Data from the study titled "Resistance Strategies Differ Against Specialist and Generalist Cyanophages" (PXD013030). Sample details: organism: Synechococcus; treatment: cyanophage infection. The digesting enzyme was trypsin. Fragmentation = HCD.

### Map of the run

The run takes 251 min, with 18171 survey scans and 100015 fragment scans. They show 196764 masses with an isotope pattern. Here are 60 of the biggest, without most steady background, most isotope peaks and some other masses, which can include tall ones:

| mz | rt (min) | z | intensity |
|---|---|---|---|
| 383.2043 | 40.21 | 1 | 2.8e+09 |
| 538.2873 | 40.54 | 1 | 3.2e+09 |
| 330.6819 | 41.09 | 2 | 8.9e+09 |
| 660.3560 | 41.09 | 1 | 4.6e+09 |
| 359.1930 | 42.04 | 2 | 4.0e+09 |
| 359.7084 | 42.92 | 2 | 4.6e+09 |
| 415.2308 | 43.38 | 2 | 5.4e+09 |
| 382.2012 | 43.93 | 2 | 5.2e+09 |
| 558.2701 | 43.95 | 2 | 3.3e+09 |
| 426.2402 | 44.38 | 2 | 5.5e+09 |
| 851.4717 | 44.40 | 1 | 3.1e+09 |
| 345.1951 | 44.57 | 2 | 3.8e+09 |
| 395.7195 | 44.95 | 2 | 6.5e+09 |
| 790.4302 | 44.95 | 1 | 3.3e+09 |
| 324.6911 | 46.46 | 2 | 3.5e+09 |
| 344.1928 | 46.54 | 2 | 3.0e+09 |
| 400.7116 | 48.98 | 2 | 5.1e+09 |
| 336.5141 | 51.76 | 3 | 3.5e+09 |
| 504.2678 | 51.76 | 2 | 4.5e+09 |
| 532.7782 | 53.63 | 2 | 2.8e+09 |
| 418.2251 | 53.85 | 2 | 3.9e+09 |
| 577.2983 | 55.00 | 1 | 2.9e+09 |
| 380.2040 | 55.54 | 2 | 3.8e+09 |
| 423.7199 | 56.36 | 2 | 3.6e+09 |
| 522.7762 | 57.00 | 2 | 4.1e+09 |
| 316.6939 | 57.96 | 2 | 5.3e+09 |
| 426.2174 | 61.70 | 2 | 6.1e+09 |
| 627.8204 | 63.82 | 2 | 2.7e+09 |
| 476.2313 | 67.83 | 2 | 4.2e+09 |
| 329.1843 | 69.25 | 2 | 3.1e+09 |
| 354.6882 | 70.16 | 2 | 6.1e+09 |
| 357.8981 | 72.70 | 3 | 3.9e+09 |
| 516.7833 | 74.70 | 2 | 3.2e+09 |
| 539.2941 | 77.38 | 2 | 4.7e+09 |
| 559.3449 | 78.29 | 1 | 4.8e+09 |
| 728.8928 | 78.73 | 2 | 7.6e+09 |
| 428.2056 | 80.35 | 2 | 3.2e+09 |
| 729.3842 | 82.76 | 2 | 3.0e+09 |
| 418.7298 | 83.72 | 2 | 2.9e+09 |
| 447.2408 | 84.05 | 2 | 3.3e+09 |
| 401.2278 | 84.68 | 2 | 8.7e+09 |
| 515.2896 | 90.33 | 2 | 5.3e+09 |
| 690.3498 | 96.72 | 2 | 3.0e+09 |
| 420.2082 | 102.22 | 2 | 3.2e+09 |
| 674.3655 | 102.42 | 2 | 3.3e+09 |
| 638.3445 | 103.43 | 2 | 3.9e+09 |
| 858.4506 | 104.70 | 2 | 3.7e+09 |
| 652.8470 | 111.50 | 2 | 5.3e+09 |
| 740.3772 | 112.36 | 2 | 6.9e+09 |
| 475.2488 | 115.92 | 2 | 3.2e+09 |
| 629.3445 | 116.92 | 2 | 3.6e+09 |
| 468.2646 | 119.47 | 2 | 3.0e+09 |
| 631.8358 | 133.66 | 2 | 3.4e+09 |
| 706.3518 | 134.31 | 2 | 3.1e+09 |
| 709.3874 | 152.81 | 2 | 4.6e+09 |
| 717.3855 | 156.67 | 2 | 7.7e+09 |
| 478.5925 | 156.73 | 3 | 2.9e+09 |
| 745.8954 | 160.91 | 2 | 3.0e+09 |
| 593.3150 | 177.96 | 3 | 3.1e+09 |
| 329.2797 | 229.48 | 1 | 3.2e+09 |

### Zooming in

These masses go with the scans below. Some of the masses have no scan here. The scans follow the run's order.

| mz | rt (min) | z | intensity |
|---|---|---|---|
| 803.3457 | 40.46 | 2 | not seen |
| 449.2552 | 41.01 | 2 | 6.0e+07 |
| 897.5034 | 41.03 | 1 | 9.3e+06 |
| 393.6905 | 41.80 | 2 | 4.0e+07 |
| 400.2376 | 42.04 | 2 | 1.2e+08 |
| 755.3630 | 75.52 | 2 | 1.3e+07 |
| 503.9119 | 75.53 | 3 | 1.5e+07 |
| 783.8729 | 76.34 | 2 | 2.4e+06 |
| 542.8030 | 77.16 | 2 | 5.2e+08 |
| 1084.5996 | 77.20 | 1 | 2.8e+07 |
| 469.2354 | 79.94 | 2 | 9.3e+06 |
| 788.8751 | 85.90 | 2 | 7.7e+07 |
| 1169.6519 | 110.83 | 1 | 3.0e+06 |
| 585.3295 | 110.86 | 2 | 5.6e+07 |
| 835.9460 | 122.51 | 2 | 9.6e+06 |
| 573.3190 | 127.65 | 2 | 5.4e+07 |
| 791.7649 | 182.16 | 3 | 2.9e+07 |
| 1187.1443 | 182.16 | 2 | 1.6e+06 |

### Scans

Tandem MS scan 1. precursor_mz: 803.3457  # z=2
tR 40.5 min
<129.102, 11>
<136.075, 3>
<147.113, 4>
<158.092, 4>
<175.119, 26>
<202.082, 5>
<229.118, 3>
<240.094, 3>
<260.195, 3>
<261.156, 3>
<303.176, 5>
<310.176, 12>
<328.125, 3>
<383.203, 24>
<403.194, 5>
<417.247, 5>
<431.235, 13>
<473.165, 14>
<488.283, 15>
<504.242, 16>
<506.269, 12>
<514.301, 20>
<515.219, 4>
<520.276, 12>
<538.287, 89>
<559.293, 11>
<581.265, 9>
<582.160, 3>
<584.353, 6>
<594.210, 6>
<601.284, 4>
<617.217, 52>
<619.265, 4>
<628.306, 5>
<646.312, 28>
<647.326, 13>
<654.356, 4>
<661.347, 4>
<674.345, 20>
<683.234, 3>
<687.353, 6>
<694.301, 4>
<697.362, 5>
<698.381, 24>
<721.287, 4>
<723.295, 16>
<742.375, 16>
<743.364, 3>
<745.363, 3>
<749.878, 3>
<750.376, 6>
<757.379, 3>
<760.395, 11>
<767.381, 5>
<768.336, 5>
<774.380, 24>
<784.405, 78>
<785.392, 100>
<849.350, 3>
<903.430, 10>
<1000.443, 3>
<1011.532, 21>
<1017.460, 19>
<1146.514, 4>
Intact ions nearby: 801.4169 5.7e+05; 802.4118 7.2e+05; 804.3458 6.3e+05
Ions assigned:
158.09  y1-NH3
175.12  y1
202.08  b2
303.18  y2
328.13  b4-H2O
431.24  y3
559.29  y4
687.35  y5
694.30  y12-NH3 2+
774.38  y6
903.43  y7
1000.44  y8-NH3
1017.46  y8
1146.51  y9
Interpretation: SNSGNENESQQQQR
Estimated probability: 99%
Could also be: none found

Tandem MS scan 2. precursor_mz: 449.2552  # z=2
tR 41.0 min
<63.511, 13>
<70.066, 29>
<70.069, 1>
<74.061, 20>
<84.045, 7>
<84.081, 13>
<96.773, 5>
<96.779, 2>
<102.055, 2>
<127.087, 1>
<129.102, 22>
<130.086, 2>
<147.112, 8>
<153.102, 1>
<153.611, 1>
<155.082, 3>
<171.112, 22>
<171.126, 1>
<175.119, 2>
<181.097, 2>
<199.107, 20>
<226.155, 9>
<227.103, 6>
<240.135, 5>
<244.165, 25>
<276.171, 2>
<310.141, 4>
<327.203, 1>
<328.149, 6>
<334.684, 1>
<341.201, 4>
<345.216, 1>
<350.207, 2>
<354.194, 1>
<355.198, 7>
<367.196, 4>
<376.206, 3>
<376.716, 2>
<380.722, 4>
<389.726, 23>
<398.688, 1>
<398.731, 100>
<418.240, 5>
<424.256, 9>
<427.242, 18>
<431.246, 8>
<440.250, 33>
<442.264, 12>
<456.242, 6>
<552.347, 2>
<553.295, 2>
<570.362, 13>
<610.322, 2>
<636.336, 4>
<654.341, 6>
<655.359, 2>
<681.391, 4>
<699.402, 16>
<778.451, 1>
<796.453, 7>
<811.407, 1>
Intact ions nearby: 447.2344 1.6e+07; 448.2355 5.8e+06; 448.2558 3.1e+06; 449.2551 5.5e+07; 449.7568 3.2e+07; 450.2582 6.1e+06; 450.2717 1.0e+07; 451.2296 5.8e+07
Ions assigned:
70.07  Imm-P
74.06  a1
84.05  Imm-E-H2O
84.08  Imm-K-NH3
102.06  Imm-E
129.10  y1-H2O
130.09  y1-NH3
147.11  y1
171.11  a2
181.10  b2-H2O
199.11  b2
226.16  y2-H2O
227.10  internal PE
244.17  y2
310.14  b3-H2O
327.20  y3-H2O
328.15  b3
341.20  y6-H2O 2+
345.22  y3
350.21  y6 2+
355.20  internal PEK
367.20  b7-H2O 2+
376.21  b7 2+
389.73  y7-H2O 2+
398.73  y7 2+
424.26  y4-H2O
440.25  p-H2O 2+
442.26  y4
456.24  b4
552.35  y5-H2O
553.30  b5
570.36  y5
636.34  b6-H2O
654.34  b6
681.39  y6-H2O
699.40  y6
778.45  y7-H2O
796.45  y7
Interpretation: TPEKPTPK
Estimated probability: 99%
Could also be: none found

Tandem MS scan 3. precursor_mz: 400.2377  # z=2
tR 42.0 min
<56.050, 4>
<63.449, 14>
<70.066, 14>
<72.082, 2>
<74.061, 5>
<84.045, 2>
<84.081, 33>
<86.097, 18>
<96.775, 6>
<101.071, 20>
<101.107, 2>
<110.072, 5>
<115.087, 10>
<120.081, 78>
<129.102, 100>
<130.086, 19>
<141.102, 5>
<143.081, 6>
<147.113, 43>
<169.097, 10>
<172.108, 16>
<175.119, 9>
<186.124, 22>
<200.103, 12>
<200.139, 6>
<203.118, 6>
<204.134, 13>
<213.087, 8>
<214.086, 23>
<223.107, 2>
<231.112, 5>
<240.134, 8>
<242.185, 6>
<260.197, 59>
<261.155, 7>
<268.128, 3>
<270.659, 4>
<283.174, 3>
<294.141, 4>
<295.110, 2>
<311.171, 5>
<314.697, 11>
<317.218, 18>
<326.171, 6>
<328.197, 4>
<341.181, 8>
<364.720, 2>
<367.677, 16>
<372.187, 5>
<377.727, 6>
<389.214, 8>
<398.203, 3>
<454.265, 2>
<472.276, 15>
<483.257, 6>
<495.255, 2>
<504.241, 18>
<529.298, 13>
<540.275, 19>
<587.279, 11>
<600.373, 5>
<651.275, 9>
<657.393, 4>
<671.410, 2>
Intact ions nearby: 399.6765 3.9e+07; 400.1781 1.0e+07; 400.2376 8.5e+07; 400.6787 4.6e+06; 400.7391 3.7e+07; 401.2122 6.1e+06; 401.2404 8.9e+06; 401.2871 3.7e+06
Ions assigned:
70.07  Imm-P
84.08  Imm-K-NH3
86.10  Imm-L/I
101.07  a1
101.11  Imm-K
129.10  y1-H2O
130.09  y1-NH3
147.11  y1
172.11  a2
200.10  b2
242.19  y2-H2O
260.20  y2
311.17  b3-NH3
326.17  internal PDI
328.20  b3
341.18  internal KPD
454.27  y4-H2O
472.28  y4
540.28  b5
600.37  y5
671.41  y6
Interpretation: [Carbamidomethyl]-AAKPDIK
Estimated probability: 65%
Could also be: other - 35%

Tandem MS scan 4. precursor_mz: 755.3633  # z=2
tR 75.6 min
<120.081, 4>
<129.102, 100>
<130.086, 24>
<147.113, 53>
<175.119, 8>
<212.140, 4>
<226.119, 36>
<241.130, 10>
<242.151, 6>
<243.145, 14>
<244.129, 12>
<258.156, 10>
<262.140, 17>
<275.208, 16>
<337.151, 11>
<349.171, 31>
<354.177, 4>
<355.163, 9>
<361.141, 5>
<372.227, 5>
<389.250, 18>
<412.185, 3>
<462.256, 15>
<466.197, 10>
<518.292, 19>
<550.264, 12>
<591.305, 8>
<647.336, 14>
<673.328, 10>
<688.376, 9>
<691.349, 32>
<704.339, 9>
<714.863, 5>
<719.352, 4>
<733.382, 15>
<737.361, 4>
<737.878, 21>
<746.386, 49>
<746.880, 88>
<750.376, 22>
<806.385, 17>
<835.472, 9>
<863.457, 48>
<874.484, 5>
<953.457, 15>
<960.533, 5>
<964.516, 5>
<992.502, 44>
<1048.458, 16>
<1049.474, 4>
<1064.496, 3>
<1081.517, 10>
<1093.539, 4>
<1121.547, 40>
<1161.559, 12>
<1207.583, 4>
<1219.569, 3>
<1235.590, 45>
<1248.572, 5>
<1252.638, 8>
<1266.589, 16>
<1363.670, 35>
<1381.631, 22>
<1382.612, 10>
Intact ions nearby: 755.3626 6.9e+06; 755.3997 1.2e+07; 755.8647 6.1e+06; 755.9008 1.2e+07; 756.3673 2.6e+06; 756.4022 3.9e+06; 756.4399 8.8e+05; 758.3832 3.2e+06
Ions assigned:
120.08  Imm-F
129.10  y1-H2O
130.09  y1-NH3
147.11  y1
226.12  b2-H2O
244.13  b2
262.14  y2
349.17  y3
412.19  b4-NH3
462.26  y4
591.31  y5
704.34  b6
719.35  y6
806.39  y7
953.46  y8
1048.46  b9
1064.50  y9-NH3
1081.52  y9
1161.56  b10
1248.57  b11
1266.59  y11
1381.63  y12
Interpretation: KDGQQFSQELSDK
Estimated probability: 99%
Could also be: none found

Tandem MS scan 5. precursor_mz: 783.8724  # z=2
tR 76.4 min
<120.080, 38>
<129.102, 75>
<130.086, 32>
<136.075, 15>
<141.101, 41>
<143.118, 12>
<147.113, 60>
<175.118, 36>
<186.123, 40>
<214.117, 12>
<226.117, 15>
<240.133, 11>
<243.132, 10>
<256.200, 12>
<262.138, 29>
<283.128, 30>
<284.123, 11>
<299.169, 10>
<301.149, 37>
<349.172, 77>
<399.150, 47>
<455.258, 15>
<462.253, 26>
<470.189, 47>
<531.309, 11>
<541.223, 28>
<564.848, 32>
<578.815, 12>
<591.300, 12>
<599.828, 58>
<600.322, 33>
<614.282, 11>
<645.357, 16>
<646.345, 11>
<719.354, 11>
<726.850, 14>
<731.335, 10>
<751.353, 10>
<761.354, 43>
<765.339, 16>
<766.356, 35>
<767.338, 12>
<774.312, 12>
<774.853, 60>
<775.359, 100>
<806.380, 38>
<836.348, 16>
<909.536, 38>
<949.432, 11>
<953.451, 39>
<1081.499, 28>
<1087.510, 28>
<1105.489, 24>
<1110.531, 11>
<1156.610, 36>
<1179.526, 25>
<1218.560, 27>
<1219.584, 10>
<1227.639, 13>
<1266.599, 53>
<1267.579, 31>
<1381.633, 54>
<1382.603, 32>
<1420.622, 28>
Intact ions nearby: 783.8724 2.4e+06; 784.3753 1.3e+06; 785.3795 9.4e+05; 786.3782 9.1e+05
Compared with scan 4, this peptide measures about 57.02 Da heavier. Recurring here: scan 4's y4, y5, y6, y7, y8, y9, y11 and y12. Shifted by that mass: scan 4's b2 to 301.15, b6 to 761.35, b9 to 1105.49, b10 to 1218.56.
Ions assigned:
120.08  Imm-F
129.10  y1-H2O
130.09  y1-NH3
147.11  y1
186.12  b1
243.13  internal EL
262.14  y2
284.12  b2-NH3
301.15  b2
349.17  y3
462.25  y4
591.30  y5
614.28  b5
719.35  y6
761.35  b6
774.85  p-H2O 2+
775.36  p-NH3 2+
806.38  y7
953.45  y8
1081.50  y9
1105.49  b9
1218.56  b10
1266.60  y11
1381.63  y12
1420.62  b12
Interpretation: [Carbamidomethyl]-KDGQQFSQELSDK
Estimated probability: 50%
Could also be: K[Carbamidomethyl]DGQQFSQELSDK - 40%
The site of the modification is ambiguous.

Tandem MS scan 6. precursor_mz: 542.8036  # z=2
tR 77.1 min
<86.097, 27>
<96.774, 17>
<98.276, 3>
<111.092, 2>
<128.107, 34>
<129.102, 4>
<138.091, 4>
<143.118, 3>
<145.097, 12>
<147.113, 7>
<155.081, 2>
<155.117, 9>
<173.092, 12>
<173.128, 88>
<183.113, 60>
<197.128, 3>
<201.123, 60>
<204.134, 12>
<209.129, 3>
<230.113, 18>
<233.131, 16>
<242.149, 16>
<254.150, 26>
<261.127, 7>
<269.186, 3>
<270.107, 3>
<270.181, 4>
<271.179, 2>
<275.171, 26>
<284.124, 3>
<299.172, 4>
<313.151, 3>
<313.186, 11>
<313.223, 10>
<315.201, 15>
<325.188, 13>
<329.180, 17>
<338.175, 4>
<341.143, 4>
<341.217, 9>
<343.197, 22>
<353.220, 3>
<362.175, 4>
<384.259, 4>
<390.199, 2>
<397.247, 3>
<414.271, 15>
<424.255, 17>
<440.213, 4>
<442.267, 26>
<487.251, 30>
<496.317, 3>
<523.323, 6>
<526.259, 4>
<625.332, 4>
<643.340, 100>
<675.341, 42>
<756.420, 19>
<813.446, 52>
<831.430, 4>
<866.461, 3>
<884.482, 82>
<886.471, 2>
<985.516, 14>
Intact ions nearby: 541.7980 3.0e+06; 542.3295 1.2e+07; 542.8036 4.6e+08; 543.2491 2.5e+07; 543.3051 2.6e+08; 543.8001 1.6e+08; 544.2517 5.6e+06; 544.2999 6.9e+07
Ions assigned:
86.10  Imm-L/I
129.10  y1-H2O
145.10  internal TA-CO
147.11  y1
155.08  internal GP
173.09  internal TA
173.13  a2
183.11  b2-H2O
201.12  b2
204.13  y2
230.11  internal TAG
242.15  internal AGL
254.15  b3-H2O
270.11  internal GPD
270.18  internal GLV
275.17  y3
284.12  internal PDA
329.18  b4
341.14  internal GPDA
341.22  internal AGLV
343.20  internal TAGL
390.20  y4
414.27  a5
424.26  b5-H2O
442.27  b5
487.25  y5
523.32  b6-H2O
526.26  y6-H2O
625.33  y7-H2O
643.34  y7
756.42  y8
813.45  y9
884.48  y10
Interpretation: VTAGLVGPDAGK
Estimated probability: 99%
Could also be: none found

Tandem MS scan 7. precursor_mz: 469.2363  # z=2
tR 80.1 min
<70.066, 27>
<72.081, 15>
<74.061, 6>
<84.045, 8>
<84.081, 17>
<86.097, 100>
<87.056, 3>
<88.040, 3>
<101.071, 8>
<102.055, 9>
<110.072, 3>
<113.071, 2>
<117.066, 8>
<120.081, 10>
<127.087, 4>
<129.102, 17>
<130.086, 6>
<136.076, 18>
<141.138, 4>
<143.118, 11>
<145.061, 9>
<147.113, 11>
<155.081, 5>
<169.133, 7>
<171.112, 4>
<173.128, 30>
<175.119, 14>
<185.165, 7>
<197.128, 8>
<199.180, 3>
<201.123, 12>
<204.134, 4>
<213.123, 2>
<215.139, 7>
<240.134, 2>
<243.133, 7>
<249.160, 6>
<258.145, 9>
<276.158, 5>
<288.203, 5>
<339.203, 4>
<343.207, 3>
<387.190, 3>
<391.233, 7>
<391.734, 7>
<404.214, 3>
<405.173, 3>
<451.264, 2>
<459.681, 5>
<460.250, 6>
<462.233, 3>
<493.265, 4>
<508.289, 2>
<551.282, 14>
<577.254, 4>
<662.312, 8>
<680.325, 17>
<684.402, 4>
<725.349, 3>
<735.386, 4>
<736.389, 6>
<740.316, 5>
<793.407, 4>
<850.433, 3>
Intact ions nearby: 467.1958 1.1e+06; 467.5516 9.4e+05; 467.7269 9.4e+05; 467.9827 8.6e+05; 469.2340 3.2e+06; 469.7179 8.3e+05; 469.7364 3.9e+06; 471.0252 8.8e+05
Ions assigned:
84.05  Imm-E-H2O
84.08  Imm-K-NH3
86.10  Imm-L/I
101.07  Imm-Q
102.06  Imm-E
117.07  a2
120.08  Imm-F
129.10  y1-H2O
130.09  y1-NH3
145.06  b2
147.11  y1
240.13  b3-H2O
258.15  b3
276.16  y2
387.19  b4
404.21  y3
551.28  y4
662.31  b6
680.33  y5
793.41  y6
850.43  y7
Interpretation: SGLEFQEK
Estimated probability: 99%
Could also be: none found

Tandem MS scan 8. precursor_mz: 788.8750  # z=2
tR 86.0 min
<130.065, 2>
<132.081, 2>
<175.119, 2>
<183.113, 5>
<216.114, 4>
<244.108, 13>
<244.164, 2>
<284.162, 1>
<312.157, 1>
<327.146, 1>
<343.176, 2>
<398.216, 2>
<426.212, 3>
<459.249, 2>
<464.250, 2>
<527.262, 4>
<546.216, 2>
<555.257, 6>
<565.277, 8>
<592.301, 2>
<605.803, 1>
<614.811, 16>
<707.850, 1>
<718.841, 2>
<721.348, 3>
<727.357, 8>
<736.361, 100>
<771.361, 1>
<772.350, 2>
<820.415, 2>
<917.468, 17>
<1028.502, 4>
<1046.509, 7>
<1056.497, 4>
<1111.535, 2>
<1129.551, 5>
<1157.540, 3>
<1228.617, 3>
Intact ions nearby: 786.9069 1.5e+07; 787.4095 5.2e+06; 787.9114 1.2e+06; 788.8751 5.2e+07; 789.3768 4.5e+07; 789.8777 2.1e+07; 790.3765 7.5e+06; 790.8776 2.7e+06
Ions assigned: no assignments
Interpretation: no confident match

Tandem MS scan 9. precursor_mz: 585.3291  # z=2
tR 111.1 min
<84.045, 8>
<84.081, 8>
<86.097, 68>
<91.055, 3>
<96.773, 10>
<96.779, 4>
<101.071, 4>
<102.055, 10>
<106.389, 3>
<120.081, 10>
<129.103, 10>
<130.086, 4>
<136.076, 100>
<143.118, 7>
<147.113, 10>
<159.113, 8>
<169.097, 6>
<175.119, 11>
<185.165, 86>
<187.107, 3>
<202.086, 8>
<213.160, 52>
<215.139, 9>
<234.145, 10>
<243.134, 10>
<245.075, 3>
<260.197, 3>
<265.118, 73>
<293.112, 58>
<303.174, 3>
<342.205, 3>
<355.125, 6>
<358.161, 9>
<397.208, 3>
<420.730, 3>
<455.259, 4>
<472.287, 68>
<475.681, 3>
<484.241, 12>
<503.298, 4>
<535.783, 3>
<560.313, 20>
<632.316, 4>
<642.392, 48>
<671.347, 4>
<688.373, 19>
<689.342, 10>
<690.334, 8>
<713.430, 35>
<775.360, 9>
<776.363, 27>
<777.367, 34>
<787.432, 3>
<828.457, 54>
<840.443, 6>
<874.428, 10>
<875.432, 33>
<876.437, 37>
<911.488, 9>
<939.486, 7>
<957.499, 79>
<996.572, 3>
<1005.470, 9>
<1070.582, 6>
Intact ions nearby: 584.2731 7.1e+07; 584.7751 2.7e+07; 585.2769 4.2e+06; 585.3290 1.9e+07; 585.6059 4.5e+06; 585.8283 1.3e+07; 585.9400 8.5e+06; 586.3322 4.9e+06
Ions assigned:
84.05  Imm-E-H2O
86.10  Imm-L/I
102.06  Imm-E
175.12  y1
185.17  a2
213.16  b2
215.14  internal LE-CO
243.13  internal LE
245.08  internal ED
342.21  b3
358.16  internal LED
455.26  y4-NH3
472.29  y4
642.39  y6
713.43  y7
828.46  y8
939.49  y9-H2O
957.50  y9
1070.58  y10
Interpretation: VLEDAGLPVTR
Estimated probability: 99%
Could also be: none found
Probable co-eluting peptide: YEVSGFSYSK, charge 2, m/z 583.77; its peaks: y1 147.11, y2 234.15, b2 293.11, y3 397.21, y4 484.24, y7 775.36, y8 874.43

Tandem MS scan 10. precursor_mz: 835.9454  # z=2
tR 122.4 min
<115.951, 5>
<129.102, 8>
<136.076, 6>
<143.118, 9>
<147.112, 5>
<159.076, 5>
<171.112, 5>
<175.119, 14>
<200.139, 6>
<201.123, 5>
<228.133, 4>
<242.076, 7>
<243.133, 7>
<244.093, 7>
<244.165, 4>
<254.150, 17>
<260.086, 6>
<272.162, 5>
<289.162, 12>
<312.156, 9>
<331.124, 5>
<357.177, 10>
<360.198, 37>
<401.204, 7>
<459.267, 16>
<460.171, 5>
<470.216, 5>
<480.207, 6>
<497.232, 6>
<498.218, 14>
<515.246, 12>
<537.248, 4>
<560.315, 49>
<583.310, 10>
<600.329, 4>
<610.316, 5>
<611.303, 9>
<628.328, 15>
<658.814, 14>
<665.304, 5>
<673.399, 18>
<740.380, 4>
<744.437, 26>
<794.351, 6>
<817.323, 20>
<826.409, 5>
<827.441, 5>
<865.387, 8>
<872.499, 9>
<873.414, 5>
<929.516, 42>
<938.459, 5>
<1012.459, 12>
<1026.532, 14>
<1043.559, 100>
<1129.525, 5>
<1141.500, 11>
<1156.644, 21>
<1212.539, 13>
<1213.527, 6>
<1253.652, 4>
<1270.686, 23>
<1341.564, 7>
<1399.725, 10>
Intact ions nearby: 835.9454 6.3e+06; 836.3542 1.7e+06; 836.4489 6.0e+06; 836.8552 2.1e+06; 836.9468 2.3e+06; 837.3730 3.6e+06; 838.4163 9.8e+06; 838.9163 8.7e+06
Ions assigned:
143.12  internal VA-CO
159.08  b2
171.11  internal VA
175.12  y1
200.14  internal NI-CO
201.12  internal SI
228.13  internal NI
243.13  internal IE
244.09  internal EN
244.17  a3
254.15  b3-H2O
272.16  b3
289.16  y2
357.18  internal IEN
360.20  y3
401.20  b4
459.27  y4
497.23  b5-H2O
498.22  b5-NH3
515.25  b5
560.32  y5
610.32  b6-H2O
611.30  b6-NH3
628.33  b6
673.40  y6
744.44  y7
872.50  y8
929.52  y9
1026.53  y10-NH3
1043.56  y10
1156.64  y11
1253.65  y12-NH3
1270.69  y12
1399.73  y13
Interpretation: ASIENINGQAITVANR
Estimated probability: 99%
Could also be: none found

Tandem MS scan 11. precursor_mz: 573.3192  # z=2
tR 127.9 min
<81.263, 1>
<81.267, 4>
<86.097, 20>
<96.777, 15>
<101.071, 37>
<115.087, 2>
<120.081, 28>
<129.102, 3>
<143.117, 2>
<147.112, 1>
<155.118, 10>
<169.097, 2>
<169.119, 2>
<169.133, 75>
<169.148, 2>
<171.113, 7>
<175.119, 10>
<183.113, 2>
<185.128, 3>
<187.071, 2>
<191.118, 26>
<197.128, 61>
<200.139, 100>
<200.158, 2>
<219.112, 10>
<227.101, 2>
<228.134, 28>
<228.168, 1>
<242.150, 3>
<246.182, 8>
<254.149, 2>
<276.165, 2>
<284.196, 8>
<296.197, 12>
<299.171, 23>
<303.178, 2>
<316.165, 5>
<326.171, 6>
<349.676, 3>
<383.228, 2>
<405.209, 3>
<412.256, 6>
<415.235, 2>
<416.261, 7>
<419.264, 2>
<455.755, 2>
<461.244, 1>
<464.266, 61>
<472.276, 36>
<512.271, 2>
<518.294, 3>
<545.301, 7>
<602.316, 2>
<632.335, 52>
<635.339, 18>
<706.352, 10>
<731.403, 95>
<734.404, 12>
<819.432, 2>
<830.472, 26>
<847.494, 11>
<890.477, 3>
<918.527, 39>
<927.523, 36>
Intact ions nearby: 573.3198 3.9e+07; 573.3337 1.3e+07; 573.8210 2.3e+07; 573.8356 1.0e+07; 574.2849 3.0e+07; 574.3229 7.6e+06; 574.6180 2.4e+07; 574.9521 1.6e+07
Ions assigned:
86.10  Imm-L/I
101.07  Imm-Q
120.08  Imm-F
169.10  internal AP
169.13  internal PV-CO
175.12  y1
191.12  a2
197.13  internal PV
219.11  b2
242.15  internal LQ
296.20  internal PVV
303.18  y2
316.17  b3
383.23  internal PVVS
415.24  b4
416.26  y3
455.76  y8-NH3 2+
464.27  y8 2+
512.27  internal PVVSE
545.30  y4
632.34  y5
731.40  y6
830.47  y7
927.52  y8
Interpretation: FAPVVSELQR
Estimated probability: 99%
Could also be: none found

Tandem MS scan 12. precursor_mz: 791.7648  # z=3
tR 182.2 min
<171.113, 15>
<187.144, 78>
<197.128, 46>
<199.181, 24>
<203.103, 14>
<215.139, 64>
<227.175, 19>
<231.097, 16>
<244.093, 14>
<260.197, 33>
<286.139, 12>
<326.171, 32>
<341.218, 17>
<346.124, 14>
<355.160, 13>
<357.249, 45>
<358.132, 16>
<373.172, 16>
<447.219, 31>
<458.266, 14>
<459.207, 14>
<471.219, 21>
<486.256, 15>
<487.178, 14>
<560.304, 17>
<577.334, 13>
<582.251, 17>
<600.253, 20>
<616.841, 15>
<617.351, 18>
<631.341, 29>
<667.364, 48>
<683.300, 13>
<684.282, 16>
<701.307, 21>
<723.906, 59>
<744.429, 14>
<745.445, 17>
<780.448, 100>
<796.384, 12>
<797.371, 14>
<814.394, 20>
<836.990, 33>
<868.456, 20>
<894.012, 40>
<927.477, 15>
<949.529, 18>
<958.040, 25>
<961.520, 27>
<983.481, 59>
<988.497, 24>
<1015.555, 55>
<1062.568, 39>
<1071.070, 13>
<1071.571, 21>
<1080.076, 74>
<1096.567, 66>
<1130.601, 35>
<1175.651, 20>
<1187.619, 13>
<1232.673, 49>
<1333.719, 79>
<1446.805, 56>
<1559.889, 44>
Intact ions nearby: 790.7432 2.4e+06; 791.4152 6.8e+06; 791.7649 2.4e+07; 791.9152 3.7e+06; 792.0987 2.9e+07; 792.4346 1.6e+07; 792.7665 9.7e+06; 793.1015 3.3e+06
Ions assigned:
171.11  internal GL
187.14  a2
197.13  b2-H2O
199.18  internal II-CO
203.10  internal TE-CO
215.14  b2
227.18  internal II
231.10  internal TE
244.09  internal DQ
260.20  y2
326.17  b3-H2O
341.22  internal NII
346.12  internal TED
459.21  b4
471.22  internal DQNI
486.26  internal EKVE
487.18  internal EDQN
616.84  y11 2+
617.35  y5
667.36  y12 2+
683.30  b6-H2O
684.28  b6-NH3
701.31  b6
723.91  y13 2+
745.45  y6
780.45  y14 2+
796.38  b7-H2O
797.37  b7-NH3
814.39  b7
836.99  y15 2+
894.01  y16 2+
927.48  b8
949.53  y17-NH3 2+
958.04  y17 2+
961.52  y8
1015.56  y18 2+
1062.57  y9
1071.07  y19-H2O 2+
1071.57  y19-NH3 2+
1080.08  y19 2+
1130.60  y20 2+
1175.65  y10
1232.67  y11
1333.72  y12
1446.81  y13
1559.89  y14
Interpretation: LTEDQNIIITGLTSEKVEELK
Estimated probability: 99%
Could also be: none found

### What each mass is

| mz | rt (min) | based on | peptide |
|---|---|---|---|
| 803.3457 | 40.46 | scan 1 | SNSGNENESQQQQR |
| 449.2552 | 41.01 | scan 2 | TPEKPTPK |
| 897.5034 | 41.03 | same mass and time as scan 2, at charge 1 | TPEKPTPK |
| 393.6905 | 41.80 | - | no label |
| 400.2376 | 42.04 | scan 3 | [Carbamidomethyl]-AAKPDIK (uncertain) |
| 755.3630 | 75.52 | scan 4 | KDGQQFSQELSDK |
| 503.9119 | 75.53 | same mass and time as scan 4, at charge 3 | KDGQQFSQELSDK |
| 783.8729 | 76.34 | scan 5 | [Carbamidomethyl]-KDGQQFSQELSDK (site uncertain) |
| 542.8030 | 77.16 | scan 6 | VTAGLVGPDAGK |
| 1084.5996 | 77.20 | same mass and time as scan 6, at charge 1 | VTAGLVGPDAGK |
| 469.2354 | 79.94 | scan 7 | SGLEFQEK |
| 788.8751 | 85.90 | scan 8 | no label |
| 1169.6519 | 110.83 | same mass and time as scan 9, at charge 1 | VLEDAGLPVTR |
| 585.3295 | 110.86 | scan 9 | VLEDAGLPVTR |
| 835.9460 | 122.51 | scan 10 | ASIENINGQAITVANR |
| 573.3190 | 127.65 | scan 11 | FAPVVSELQR |
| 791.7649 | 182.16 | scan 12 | LTEDQNIIITGLTSEKVEELK |
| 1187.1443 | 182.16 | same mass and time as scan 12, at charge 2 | LTEDQNIIITGLTSEKVEELK |